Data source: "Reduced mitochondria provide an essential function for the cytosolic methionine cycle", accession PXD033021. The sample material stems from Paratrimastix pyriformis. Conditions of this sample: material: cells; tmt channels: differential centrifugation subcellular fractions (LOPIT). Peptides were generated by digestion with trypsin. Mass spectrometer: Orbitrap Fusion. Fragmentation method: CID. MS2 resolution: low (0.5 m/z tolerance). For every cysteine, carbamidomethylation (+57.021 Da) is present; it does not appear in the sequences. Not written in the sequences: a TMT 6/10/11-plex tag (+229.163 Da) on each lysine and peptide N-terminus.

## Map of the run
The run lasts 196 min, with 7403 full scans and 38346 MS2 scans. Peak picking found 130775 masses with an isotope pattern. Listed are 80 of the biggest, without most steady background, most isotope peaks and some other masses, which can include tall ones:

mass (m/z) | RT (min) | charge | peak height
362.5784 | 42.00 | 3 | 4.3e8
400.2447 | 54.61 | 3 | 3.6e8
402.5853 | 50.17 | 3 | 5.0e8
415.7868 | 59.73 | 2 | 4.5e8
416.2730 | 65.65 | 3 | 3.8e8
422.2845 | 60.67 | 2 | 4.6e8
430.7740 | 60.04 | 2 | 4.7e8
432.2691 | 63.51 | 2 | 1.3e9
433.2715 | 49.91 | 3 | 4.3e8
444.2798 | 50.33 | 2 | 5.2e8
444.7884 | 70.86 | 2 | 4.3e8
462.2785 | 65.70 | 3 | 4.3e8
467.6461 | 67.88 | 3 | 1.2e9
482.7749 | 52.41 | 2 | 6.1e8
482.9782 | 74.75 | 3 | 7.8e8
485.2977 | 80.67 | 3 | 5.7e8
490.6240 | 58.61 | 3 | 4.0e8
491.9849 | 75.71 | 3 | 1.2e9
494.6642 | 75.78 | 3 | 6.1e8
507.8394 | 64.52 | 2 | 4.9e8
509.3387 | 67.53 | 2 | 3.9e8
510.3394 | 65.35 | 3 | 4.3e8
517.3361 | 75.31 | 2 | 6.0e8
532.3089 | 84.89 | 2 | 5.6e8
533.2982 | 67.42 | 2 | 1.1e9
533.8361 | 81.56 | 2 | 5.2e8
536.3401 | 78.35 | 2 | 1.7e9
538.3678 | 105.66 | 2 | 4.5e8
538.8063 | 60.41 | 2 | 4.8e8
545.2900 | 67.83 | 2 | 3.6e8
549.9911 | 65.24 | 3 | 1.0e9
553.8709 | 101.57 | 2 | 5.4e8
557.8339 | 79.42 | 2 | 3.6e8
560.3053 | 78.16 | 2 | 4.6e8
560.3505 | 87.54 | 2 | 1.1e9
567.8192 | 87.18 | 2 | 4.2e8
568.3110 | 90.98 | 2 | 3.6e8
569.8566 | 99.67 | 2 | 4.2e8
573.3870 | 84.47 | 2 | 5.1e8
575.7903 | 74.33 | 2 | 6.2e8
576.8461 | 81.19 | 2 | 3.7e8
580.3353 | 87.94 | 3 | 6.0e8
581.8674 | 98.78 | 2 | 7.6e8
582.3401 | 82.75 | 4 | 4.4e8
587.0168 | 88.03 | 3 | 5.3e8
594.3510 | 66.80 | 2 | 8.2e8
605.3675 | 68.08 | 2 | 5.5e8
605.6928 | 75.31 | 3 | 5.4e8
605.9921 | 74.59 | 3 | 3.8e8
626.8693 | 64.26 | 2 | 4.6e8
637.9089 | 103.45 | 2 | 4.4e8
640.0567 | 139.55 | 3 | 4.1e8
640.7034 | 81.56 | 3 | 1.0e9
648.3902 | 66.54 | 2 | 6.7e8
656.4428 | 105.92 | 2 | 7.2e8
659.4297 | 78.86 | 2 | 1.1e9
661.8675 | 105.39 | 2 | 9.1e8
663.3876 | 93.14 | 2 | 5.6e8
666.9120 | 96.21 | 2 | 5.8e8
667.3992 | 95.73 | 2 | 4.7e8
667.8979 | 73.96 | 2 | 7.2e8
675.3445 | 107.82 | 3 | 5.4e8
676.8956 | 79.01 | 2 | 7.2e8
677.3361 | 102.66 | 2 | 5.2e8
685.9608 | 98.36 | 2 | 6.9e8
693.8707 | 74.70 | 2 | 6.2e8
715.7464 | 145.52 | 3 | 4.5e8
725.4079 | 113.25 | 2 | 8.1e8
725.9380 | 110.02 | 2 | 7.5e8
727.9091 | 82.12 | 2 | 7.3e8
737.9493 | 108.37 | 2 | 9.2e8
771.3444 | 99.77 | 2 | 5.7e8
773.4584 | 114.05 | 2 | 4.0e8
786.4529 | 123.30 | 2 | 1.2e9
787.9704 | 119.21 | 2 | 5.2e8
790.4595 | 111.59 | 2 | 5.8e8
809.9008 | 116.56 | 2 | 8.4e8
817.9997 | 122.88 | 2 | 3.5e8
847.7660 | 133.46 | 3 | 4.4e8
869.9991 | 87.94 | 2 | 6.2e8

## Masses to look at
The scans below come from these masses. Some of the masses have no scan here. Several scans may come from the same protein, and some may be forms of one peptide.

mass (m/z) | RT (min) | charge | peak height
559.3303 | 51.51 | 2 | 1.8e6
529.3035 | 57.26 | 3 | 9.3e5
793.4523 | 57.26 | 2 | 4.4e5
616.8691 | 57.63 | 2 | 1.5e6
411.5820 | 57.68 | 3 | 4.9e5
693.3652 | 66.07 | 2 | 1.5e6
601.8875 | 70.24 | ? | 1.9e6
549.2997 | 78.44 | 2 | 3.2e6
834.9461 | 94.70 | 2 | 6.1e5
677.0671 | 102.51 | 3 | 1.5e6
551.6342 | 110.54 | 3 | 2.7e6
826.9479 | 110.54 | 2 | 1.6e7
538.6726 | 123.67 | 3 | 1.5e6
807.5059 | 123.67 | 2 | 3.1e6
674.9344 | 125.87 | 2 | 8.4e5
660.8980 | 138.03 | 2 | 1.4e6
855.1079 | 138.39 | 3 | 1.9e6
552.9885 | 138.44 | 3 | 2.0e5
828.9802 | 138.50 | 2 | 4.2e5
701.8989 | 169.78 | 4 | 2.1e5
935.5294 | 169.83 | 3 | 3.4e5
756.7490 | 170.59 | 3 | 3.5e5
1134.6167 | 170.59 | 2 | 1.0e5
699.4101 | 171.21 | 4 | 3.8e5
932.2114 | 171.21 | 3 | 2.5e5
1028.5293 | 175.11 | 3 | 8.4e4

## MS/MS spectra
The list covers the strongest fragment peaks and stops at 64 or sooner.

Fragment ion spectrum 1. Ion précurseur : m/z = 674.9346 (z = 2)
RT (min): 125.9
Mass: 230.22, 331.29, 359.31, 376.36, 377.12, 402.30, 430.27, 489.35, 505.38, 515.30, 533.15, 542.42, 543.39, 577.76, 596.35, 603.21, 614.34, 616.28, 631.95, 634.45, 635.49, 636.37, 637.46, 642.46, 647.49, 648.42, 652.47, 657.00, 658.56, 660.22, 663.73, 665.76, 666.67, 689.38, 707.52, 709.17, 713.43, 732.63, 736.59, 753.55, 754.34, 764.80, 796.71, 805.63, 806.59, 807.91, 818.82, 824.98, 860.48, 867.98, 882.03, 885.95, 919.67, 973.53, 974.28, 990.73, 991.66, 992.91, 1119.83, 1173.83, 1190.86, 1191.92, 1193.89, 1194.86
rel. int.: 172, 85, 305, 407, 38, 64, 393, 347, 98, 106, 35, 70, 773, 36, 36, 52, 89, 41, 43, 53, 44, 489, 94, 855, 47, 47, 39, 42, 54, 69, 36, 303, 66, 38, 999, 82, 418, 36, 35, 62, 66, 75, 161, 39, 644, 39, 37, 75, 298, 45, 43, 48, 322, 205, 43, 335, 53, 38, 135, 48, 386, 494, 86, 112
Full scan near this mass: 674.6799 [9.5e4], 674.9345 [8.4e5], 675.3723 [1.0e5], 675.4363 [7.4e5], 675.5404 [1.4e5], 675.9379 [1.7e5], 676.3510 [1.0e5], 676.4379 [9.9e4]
Fragment assignments: 376.36 is y1; 489.35 is y2; 636.37 is y3; 707.52 is y4; 806.59 is y5; 919.67 is y6; 990.73 is y7; 359.31 is b1; 430.27 is b2; 543.39 is b3; 642.46 is b4; 713.43 is b5; 860.48 is b6; 973.53 is b7; 331.29 is a1; 402.30 is a2; 515.30 is a3; 665.76 is p-18^2+; 637.46 is y3 isotope; 991.66 is y7 isotope
Candidate: EALVAFLK
Certainty: 99%
Source protein: protein disulfide-isomerase (PAPYR_2003, A0ABQ8UVN5)

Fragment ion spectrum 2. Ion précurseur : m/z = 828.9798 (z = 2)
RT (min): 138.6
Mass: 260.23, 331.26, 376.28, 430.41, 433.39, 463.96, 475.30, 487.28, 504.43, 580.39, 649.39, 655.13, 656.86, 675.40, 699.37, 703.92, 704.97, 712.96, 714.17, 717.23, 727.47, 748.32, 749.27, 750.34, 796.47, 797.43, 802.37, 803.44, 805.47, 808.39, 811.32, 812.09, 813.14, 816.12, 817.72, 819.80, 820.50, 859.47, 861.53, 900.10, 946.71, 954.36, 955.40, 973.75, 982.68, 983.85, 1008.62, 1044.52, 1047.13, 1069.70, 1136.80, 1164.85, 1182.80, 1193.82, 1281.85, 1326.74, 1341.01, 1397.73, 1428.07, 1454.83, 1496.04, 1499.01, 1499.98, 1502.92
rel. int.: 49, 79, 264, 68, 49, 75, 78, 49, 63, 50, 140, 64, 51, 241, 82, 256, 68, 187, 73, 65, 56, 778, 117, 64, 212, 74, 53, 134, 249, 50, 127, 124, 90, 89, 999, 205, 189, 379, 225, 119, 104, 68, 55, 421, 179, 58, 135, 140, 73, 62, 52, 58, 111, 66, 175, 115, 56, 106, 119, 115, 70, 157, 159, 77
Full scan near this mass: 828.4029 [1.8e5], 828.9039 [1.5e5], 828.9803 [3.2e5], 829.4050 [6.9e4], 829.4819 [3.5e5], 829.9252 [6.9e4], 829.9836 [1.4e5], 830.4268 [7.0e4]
Fragment assignments: 376.28 is y1; 475.30 is y2; 675.40 is y4; 861.53 is y5; 1008.62 is y6; 1136.80 is y7; 1193.82 is y8; 649.39 is b4; 796.47 is b5; 1069.70 is b7; 819.80 is p-18^2+; 797.43 is b5 isotope
Candidate: SFGQFWSIVK
Certainty: 99%
Source protein: protein disulfide-isomerase (PAPYR_2003, A0ABQ8UVN5)

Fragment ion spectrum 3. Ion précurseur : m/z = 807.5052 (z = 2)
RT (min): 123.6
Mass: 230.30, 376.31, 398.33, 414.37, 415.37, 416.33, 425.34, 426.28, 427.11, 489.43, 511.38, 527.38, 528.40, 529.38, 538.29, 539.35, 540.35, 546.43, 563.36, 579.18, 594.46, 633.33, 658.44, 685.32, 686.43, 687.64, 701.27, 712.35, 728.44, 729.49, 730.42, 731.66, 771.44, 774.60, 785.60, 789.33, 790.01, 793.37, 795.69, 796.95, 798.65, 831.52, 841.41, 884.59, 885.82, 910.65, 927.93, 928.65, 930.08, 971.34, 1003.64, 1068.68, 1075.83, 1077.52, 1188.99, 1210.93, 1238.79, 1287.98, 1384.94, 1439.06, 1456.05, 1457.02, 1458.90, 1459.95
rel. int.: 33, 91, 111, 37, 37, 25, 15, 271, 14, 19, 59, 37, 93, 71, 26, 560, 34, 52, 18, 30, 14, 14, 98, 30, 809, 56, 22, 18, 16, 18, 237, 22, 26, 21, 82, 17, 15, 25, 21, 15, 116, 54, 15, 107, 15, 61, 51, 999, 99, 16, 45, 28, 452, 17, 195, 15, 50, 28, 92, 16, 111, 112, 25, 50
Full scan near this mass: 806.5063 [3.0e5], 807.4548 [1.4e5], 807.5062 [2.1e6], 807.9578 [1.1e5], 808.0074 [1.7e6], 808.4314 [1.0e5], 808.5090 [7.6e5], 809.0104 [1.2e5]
Fragment assignments: 376.31 is y1; 489.43 is y2; 546.43 is y3; 730.42 is y5; 831.52 is y6; 928.65 is y7; 1075.83 is y8; 538.29 is y8^2+; 426.28 is b2; 539.35 is b3; 686.43 is b4; 884.59 is b6; 1068.68 is b8; 1238.79 is b10; 528.40 is y3-18; 910.65 is y7-18; 398.33 is a2; 511.38 is a3; 658.44 is a4; 798.65 is p-18^2+; 427.11 is b2 isotope; 540.35 is b3 isotope
Candidate: PVLFPTPSGLK
Certainty: 99%
Source protein: protein disulfide-isomerase (PAPYR_2003, A0ABQ8UVN5)

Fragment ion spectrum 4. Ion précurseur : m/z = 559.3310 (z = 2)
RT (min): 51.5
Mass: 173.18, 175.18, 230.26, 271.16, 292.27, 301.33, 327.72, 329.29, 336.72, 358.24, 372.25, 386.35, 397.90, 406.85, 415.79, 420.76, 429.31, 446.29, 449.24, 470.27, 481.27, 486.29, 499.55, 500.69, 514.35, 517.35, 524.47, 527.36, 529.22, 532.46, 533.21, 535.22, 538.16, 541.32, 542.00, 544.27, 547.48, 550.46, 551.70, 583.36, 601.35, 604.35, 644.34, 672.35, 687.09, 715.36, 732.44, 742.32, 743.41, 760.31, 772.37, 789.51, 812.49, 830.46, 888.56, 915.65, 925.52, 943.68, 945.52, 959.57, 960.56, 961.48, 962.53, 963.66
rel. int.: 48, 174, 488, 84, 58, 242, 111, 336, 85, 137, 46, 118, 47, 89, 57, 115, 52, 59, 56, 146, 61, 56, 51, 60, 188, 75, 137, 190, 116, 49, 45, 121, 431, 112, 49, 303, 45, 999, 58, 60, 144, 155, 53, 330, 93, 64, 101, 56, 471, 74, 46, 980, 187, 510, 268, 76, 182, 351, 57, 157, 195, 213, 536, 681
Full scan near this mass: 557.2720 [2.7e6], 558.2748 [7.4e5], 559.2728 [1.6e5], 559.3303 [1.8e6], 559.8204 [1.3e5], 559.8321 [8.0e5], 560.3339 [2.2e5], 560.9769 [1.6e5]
Fragment assignments: 175.18 is y1; 446.29 is y4; 517.35 is y5; 604.35 is y6; 732.44 is y7; 789.51 is y8; 329.29 is b1; 386.35 is b2; 514.35 is b3; 601.35 is b4; 672.35 is b5; 743.41 is b6; 830.46 is b7; 943.68 is b8; 271.16 is y2-17; 429.31 is y4-17; 772.37 is y8-17; 583.36 is b4-18; 812.49 is b7-18; 925.52 is b8-18; 301.33 is a1; 486.29 is a3; 915.65 is a8; 358.24 is a2 or y3-17; 550.46 is p-18^2+
Candidate: VGQSAASLR
Certainty: 99%
Source protein: E3 ubiquitin-protein ligase listerin (PAPYR_2249, A0ABQ8UU07)

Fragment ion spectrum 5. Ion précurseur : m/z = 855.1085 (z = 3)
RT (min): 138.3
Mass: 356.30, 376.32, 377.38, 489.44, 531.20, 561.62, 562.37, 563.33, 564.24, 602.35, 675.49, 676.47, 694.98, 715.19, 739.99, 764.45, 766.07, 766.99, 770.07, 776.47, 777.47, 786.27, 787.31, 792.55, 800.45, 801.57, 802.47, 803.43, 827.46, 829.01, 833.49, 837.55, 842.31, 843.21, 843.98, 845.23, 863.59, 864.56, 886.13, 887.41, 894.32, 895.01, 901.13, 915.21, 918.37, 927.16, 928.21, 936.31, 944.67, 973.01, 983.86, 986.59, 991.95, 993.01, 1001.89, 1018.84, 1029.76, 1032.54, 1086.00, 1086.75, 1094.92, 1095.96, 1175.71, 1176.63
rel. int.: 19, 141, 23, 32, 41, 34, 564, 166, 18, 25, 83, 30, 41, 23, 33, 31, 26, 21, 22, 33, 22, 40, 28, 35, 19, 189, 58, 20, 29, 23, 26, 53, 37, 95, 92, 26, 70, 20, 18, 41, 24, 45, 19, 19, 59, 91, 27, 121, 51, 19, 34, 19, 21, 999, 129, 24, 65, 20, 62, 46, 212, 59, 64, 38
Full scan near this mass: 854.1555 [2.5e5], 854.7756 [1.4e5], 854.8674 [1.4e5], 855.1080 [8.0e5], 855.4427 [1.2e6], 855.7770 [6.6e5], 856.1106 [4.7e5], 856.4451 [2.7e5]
Fragment assignments: 376.32 is y1; 562.37 is y2; 675.49 is y3; 776.47 is y4; 863.59 is y5; 694.98 is y10^2+; 531.20 is b2; 887.41 is b6; 1175.71 is b10; 766.07 is b13^2+; 1001.89 is b18^2+; 1094.92 is b19^2+; 936.31 is b17-18^2+; 801.57 is b14^2+ or y13-18^2+; 377.38 is y1 isotope; 563.33 is y2 isotope; 676.47 is y3 isotope; 864.56 is y5 isotope; 1176.63 is b10 isotope
Candidate: WDPSATGSGSPEEAVSTLWK
Certainty: 99%
Source protein: E3 ubiquitin-protein ligase listerin (PAPYR_2249, A0ABQ8UU07)

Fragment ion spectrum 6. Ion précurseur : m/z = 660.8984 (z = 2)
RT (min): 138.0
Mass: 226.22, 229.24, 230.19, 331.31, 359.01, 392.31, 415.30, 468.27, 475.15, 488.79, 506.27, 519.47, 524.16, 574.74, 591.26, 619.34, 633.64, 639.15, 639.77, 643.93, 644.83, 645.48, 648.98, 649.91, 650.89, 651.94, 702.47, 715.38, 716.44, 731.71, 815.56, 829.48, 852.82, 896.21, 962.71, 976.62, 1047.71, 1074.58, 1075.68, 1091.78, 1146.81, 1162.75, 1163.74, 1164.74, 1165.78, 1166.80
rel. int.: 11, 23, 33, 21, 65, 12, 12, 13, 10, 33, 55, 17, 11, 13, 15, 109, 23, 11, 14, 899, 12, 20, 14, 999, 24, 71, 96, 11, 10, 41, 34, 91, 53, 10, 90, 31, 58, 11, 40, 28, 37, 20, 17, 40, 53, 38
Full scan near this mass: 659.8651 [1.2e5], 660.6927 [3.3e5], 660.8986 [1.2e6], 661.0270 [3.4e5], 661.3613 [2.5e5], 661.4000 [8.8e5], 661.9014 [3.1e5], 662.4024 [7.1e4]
Fragment assignments: 702.47 is y6; 815.56 is y7; 962.71 is y8; 506.27 is b2; 619.34 is b3; 829.48 is b5; 976.62 is b6; 1047.71 is b7; 1146.81 is b8; 331.31 is a1; 651.94 is p-18^2+
Candidate: EFLPIFAVR
Certainty: 99%
Source protein: Pre-mRNA-splicing factor ATP-dependent RNA helicase PRP16 (PAPYR_1186, A0ABQ8USB4)

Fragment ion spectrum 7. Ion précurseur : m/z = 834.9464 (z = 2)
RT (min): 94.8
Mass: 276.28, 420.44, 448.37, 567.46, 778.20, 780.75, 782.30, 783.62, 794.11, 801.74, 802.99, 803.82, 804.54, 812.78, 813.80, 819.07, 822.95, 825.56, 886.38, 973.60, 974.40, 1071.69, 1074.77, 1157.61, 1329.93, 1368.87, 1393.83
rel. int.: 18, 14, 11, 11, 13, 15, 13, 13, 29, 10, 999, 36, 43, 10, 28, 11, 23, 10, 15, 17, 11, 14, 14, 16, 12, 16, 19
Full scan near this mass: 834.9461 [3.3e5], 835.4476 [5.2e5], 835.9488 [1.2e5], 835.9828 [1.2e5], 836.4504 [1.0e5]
Fragment assignments: 276.28 is y2; 1393.83 is b11
Candidate: AFM[Oxidation]TSPVTAIETR
Certainty: 90%
Source protein: protein disulfide-isomerase (PAPYR_2003, A0ABQ8UVN5)

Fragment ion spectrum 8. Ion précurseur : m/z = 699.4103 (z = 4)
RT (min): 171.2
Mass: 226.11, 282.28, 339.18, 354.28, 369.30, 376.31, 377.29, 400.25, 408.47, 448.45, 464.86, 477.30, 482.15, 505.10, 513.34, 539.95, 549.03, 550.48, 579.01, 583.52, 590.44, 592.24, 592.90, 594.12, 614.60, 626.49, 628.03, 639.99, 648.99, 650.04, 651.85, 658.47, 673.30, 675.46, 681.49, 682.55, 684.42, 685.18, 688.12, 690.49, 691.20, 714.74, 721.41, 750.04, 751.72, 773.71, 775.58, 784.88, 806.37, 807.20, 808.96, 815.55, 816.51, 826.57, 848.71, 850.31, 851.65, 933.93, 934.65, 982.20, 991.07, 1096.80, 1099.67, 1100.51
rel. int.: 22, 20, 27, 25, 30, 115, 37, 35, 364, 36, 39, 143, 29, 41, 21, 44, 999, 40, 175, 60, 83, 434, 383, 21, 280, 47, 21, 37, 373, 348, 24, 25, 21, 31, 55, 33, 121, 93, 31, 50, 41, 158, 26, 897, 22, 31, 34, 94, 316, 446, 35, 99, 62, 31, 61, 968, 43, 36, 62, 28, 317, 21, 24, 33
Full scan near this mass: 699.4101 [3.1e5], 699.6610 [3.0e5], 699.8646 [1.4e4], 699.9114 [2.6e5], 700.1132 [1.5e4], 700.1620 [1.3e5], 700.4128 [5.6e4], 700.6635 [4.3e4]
Fragment assignments: 376.31 is y1; 477.30 is y2; 590.44 is y3; 815.55 is y5; 408.47 is y5^2+; 1096.80 is y8; 549.03 is y8^2+; 648.99 is y10^2+; 684.42 is y11^2+; 784.88 is y13^2+; 848.71 is y15^2+; 400.25 is b2; 513.34 is b3; 626.49 is b4; 826.57 is b6; 1099.67 is b8; 579.01 is b9^2+; 614.60 is b10^2+; 714.74 is b12^2+; 750.04 is b13^2+; 806.37 is b14^2+; 850.31 is b15^2+; 377.29 is y1 isotope; 816.51 is y5 isotope
Candidate: VALLAECLGAAEALSPALPQLTK
Certainty: 99%
Source protein: E3 ubiquitin-protein ligase listerin (PAPYR_2249, A0ABQ8UU07)

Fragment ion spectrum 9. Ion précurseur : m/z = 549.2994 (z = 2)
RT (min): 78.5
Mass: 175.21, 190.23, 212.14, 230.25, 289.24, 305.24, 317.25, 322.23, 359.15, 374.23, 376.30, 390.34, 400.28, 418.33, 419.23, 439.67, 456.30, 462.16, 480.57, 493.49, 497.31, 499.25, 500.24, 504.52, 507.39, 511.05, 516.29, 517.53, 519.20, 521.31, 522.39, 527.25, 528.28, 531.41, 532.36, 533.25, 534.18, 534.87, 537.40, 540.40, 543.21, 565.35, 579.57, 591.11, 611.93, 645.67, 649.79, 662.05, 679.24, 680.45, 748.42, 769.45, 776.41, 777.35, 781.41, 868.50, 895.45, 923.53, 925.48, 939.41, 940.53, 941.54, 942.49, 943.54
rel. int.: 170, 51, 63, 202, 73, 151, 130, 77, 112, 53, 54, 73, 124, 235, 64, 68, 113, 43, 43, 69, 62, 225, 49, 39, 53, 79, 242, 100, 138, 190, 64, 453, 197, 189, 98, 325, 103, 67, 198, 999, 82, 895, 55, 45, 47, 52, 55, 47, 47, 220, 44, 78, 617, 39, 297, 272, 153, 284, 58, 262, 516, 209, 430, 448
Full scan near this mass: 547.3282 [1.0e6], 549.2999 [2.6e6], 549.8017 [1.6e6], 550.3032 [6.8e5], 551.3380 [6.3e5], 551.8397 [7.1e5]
Fragment assignments: 175.21 is y1; 322.23 is y2; 533.25 is y4; 680.45 is y5; 781.41 is y6; 317.25 is b1; 418.33 is b2; 565.35 is b3; 776.41 is b5; 923.53 is b6; 305.24 is y2-17; 516.29 is y4-17; 400.28 is b2-18; 289.24 is a1; 390.34 is a2; 537.40 is a3; 748.42 is a5; 540.40 is p-18^2+; 534.18 is y4 isotope; 777.35 is b5 isotope
Candidate: STFPNFR
Certainty: 90%
Source protein: cyclin-dependent kinase (PAPYR_4366, A0ABQ8UK80)

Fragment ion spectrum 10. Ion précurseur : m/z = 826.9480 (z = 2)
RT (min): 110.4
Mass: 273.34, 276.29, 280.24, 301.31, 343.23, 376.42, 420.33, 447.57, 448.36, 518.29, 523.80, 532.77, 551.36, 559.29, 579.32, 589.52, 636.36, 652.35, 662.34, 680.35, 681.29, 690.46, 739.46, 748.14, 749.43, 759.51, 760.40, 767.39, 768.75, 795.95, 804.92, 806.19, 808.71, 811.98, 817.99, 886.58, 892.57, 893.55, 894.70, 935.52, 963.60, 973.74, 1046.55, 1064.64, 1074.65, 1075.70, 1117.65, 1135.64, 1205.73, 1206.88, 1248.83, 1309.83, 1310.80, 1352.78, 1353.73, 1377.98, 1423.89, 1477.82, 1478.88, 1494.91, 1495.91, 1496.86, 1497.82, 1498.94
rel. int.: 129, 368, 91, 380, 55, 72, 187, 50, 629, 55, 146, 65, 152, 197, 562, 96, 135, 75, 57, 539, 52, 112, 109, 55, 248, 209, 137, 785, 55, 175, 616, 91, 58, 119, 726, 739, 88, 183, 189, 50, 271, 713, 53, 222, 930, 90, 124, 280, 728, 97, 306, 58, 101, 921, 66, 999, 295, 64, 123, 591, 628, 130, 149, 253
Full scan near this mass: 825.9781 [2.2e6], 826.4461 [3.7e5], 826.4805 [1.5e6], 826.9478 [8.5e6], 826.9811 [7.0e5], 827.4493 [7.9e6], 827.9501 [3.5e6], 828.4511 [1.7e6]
Fragment assignments: 276.29 is y2; 518.29 is y4; 589.52 is y5; 690.46 is y6; 886.58 is y8; 973.74 is y9; 1074.65 is y10; 1205.73 is y11; 1352.78 is y12; 301.31 is b1; 448.36 is b2; 579.32 is b3; 680.35 is b4; 767.39 is b5; 963.60 is b7; 1064.64 is b8; 1135.64 is b9; 1248.83 is b10; 1478.88 is b12; 662.34 is b4-18; 749.43 is b5-18; 1046.55 is b8-18; 1117.65 is b9-18; 273.34 is a1; 420.33 is a2; 551.36 is a3; 652.35 is a4; 739.46 is a5; 935.52 is a7; 817.99 is p-18^2+; 681.29 is b4 isotope; 1075.70 is y10 isotope; 1206.88 is y11 isotope; 1353.73 is y12 isotope
Candidate: AFMTSPVTAIETR
Certainty: 99%
Source protein: protein disulfide-isomerase (PAPYR_2003, A0ABQ8UVN5)

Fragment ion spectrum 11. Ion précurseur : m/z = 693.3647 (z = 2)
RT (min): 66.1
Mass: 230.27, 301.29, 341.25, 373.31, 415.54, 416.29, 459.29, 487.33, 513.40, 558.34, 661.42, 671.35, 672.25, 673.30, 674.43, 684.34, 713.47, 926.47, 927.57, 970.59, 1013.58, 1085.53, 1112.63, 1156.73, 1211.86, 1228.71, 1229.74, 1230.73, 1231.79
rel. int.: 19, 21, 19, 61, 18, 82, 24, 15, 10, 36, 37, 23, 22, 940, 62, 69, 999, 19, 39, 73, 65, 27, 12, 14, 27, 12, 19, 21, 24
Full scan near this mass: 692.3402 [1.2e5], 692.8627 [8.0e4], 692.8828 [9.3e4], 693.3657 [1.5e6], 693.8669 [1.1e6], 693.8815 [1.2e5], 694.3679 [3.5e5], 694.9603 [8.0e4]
Fragment assignments: 373.31 is y3; 713.47 is y6; 970.59 is y9; 1085.53 is y10; 301.29 is b1; 416.29 is b2; 487.33 is b3; 558.34 is b4; 673.30 is b5; 1013.58 is b8; 1112.63 is b9; 1211.86 is b10; 459.29 is a3; 684.34 is p-18^2+; 674.43 is b5 isotope
Candidate: ADAADPQDVVR
Certainty: 99%
Source protein: Pre-mRNA-splicing factor ATP-dependent RNA helicase PRP16 (PAPYR_1186, A0ABQ8USB4)

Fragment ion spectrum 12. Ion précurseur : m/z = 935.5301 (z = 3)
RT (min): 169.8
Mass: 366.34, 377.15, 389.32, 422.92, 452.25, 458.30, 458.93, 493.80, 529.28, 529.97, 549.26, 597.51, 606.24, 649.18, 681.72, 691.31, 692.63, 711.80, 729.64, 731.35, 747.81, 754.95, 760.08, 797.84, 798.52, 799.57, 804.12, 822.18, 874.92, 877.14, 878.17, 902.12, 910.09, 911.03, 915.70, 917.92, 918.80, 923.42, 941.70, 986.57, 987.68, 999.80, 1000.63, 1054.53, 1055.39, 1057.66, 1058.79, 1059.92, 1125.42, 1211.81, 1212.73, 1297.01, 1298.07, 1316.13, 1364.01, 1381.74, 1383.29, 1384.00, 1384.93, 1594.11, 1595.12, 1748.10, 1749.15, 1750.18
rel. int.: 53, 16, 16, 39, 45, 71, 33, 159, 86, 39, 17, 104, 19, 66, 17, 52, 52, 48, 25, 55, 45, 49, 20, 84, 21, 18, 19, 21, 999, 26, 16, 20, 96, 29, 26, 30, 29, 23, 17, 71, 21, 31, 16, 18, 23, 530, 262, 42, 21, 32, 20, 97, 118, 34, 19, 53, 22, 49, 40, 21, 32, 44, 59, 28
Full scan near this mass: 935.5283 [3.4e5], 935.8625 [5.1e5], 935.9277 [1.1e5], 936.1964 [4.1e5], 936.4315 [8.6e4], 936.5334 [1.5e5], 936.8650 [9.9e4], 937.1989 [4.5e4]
Fragment assignments: 458.30 is y4; 1297.01 is y12; 649.18 is y12^2+; 1384.00 is y13; 692.63 is y13^2+; 1594.11 is y15; 797.84 is y15^2+; 1748.10 is y17; 874.92 is y17^2+; 910.09 is y18^2+; 731.35 is b5; 915.70 is b7; 986.57 is b8; 493.80 is b8^2+; 1057.66 is b9; 529.28 is b9^2+; 1211.81 is b11; 754.95 is b14^2+; 597.51 is b11-18^2+; 987.68 is b8 isotope; 1058.79 is b9 isotope; 1212.73 is b11 isotope; 1384.93 is y13 isotope; 1749.15 is y17 isotope
Candidate: AACQALAAAPGPISPEAPLFALALVR
Certainty: 90%
Source protein: E3 ubiquitin-protein ligase listerin (PAPYR_2249, A0ABQ8UU07)

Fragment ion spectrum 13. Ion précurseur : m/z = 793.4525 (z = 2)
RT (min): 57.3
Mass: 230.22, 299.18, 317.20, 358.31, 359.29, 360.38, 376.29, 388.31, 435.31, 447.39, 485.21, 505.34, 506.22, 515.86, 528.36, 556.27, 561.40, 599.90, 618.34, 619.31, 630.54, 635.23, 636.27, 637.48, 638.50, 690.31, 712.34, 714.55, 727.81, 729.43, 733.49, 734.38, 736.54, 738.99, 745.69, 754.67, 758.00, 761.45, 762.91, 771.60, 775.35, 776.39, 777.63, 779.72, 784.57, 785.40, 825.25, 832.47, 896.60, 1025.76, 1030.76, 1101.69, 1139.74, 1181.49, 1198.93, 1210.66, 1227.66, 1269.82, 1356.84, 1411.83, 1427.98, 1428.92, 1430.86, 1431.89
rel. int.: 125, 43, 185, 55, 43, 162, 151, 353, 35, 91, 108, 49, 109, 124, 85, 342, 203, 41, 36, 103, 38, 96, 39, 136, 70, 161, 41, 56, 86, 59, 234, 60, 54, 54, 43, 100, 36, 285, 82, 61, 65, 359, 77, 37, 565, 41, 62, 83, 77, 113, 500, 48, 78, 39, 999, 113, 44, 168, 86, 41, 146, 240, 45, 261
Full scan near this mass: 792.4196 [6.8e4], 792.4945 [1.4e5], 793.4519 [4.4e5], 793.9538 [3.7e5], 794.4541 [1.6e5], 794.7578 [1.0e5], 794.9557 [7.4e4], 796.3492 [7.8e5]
Fragment assignments: 376.29 is y1; 447.39 is y2; 561.40 is y3; 690.31 is y4; 761.45 is y5; 832.47 is y6; 1030.76 is y8; 515.86 is y8^2+; 1101.69 is y9; 1198.93 is y10; 599.90 is y10^2+; 1269.82 is y11; 317.20 is b1; 388.31 is b2; 485.21 is b3; 556.27 is b4; 754.67 is b6; 896.60 is b8; 1025.76 is b9; 1139.74 is b10; 1210.66 is b11; 358.31 is y1-18; 736.54 is b6-18; 360.38 is a2; 528.36 is a4; 635.23 is b5-18 or y11^2+; 784.57 is p-18^2+
Candidate: SAPAPTAAENAK
Certainty: 99%
Source protein: protein disulfide-isomerase (PAPYR_2003, A0ABQ8UVN5)

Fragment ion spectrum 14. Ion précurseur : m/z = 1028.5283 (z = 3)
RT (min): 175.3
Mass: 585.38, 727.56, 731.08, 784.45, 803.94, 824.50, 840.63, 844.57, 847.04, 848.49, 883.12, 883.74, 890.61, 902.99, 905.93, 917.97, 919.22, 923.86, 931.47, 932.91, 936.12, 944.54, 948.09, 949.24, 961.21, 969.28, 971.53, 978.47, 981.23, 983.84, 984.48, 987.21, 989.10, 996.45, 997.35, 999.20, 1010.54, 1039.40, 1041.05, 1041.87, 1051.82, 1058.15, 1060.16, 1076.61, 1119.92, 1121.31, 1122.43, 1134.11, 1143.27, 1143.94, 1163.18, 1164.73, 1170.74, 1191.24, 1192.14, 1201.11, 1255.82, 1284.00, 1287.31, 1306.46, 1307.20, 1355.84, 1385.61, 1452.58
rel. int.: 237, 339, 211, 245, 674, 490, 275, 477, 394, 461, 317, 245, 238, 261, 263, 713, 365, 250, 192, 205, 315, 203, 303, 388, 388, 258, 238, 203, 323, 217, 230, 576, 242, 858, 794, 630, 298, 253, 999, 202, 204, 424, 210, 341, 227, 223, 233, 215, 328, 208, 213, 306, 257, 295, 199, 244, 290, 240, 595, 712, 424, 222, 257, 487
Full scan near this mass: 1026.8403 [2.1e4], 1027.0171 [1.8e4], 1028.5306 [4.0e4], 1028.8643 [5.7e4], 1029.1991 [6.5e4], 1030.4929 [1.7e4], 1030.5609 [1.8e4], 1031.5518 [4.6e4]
Fragment assignments: none made
Candidate: unidentified

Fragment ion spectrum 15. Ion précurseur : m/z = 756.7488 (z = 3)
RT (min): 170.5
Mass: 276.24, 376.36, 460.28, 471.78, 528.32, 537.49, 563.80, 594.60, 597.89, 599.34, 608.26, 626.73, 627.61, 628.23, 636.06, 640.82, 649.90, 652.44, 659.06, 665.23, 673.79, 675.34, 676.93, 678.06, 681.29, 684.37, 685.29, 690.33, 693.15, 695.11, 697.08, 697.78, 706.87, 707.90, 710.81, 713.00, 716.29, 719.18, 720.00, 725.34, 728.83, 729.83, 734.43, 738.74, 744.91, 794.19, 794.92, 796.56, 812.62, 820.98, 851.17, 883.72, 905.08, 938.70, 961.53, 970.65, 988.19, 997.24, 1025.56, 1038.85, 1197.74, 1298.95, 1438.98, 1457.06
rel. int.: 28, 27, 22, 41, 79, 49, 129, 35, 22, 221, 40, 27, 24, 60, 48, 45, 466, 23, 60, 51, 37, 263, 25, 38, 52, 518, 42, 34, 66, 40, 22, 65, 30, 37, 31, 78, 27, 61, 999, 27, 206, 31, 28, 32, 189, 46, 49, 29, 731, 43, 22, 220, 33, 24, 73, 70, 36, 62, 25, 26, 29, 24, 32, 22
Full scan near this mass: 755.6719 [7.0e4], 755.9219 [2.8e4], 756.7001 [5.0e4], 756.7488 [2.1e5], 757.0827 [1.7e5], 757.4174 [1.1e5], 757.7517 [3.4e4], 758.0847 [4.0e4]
Fragment assignments: 276.24 is y3; 460.28 is y5; 812.62 is y9; 883.72 is y10; 970.65 is y11; 563.80 is b10^2+; 1197.74 is b11; 599.34 is b11^2+; 1298.95 is b12; 649.90 is b12^2+; 1457.06 is b14; 728.83 is b14^2+; 905.08 is b18^2+; 997.24 is b20^2+; 684.37 is b13-18^2+; 720.00 is b14-18^2+
Candidate: ALDAAAEALAATSAPSPALAGSL
Certainty: 90%
Source protein: E3 ubiquitin-protein ligase listerin (PAPYR_2249, A0ABQ8UU07)

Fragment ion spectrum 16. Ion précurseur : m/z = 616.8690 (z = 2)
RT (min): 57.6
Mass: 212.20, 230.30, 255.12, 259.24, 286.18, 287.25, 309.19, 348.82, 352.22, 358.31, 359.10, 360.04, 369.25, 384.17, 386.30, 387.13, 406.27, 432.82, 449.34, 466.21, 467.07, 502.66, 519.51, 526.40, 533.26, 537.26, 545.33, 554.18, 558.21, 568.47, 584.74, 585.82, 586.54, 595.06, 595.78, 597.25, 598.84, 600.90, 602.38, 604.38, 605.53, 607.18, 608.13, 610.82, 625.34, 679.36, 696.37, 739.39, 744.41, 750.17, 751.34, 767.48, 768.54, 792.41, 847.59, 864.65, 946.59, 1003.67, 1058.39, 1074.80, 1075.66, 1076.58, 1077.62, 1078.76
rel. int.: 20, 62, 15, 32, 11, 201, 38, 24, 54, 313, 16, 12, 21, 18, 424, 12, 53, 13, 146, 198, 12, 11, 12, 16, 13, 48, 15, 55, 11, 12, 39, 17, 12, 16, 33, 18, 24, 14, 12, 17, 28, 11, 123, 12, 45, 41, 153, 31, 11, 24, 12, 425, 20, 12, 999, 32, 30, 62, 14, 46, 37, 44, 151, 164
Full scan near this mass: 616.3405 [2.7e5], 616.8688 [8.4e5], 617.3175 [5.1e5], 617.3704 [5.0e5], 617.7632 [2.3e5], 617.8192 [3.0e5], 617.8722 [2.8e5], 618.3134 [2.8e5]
Fragment assignments: 369.25 is y3; 466.21 is y4; 537.26 is y5; 679.36 is y7; 847.59 is y9; 946.59 is y10; 287.25 is b1; 386.30 is b2; 554.18 is b4; 625.34 is b5; 696.37 is b6; 767.48 is b7; 864.65 is b8; 352.22 is y3-17; 449.34 is y4-17; 259.24 is a1; 358.31 is a2; 739.39 is a7; 387.13 is b2 isotope; 467.07 is y4 isotope; 768.54 is b7 isotope
Candidate: GVPAAAAPPPR
Certainty: 99%
Source protein: E3 ubiquitin-protein ligase listerin (PAPYR_2249, A0ABQ8UU07)

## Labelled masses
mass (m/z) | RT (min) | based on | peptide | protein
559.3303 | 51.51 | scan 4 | VGQSAASLR | E3 ubiquitin-protein ligase listerin (A0ABQ8UU07)
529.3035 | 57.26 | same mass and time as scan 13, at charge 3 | SAPAPTAAENAK | protein disulfide-isomerase (A0ABQ8UVN5)
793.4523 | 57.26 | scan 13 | SAPAPTAAENAK | protein disulfide-isomerase (A0ABQ8UVN5)
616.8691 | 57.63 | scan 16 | GVPAAAAPPPR | E3 ubiquitin-protein ligase listerin (A0ABQ8UU07)
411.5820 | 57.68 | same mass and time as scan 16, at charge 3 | GVPAAAAPPPR | E3 ubiquitin-protein ligase listerin (A0ABQ8UU07)
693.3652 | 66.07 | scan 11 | ADAADPQDVVR | Pre-mRNA-splicing factor ATP-dependent RNA helicase PRP16 (A0ABQ8USB4)
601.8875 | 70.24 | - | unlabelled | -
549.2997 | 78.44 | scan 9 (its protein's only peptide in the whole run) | STFPNFR | cyclin-dependent kinase (A0ABQ8UK80) (rests on one peptide)
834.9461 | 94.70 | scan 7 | AFM[Oxidation]TSPVTAIETR | protein disulfide-isomerase (A0ABQ8UVN5)
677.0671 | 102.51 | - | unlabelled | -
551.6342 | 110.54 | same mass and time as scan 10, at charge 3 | AFMTSPVTAIETR | protein disulfide-isomerase (A0ABQ8UVN5)
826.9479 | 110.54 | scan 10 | AFMTSPVTAIETR | protein disulfide-isomerase (A0ABQ8UVN5)
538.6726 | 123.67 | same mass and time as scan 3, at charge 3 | PVLFPTPSGLK | protein disulfide-isomerase (A0ABQ8UVN5)
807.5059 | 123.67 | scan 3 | PVLFPTPSGLK | protein disulfide-isomerase (A0ABQ8UVN5)
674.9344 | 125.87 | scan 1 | EALVAFLK | protein disulfide-isomerase (A0ABQ8UVN5)
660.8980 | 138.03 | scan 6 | EFLPIFAVR | Pre-mRNA-splicing factor ATP-dependent RNA helicase PRP16 (A0ABQ8USB4)
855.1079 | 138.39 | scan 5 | WDPSATGSGSPEEAVSTLWK | E3 ubiquitin-protein ligase listerin (A0ABQ8UU07)
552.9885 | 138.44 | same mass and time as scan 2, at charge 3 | SFGQFWSIVK | protein disulfide-isomerase (A0ABQ8UVN5)
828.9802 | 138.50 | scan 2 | SFGQFWSIVK | protein disulfide-isomerase (A0ABQ8UVN5)
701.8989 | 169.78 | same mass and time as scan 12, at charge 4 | AACQALAAAPGPISPEAPLFALALVR | E3 ubiquitin-protein ligase listerin (A0ABQ8UU07)
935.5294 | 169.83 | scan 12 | AACQALAAAPGPISPEAPLFALALVR | E3 ubiquitin-protein ligase listerin (A0ABQ8UU07)
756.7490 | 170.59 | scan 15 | ALDAAAEALAATSAPSPALAGSL | E3 ubiquitin-protein ligase listerin (A0ABQ8UU07)
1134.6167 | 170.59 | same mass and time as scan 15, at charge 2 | ALDAAAEALAATSAPSPALAGSL | E3 ubiquitin-protein ligase listerin (A0ABQ8UU07)
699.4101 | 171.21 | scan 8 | VALLAECLGAAEALSPALPQLTK | E3 ubiquitin-protein ligase listerin (A0ABQ8UU07)
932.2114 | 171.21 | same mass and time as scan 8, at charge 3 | VALLAECLGAAEALSPALPQLTK | E3 ubiquitin-protein ligase listerin (A0ABQ8UU07)
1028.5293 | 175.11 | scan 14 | unlabelled | -

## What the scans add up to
- Scans 1, 2, 3, 7, 10 and 13: 5 peptides of protein disulfide-isomerase (PAPYR_2003, A0ABQ8UVN5). These scans cover residues 140-160, 199-209, 301-310 and 363-374 of its 505 residues.
- Scans 4, 5, 8, 12, 15 and 16: 6 peptides of E3 ubiquitin-protein ligase listerin (PAPYR_2249, A0ABQ8UU07). These scans cover residues 89-99, 132-154, 1014-1036, 1063-1088, 1276-1295 and 1346-1354 of its 1740 residues.
- Scans 6 and 11: 2 peptides of Pre-mRNA-splicing factor ATP-dependent RNA helicase PRP16 (PAPYR_1186, A0ABQ8USB4). These scans cover residues 389-399 and 437-445 of its 925 residues.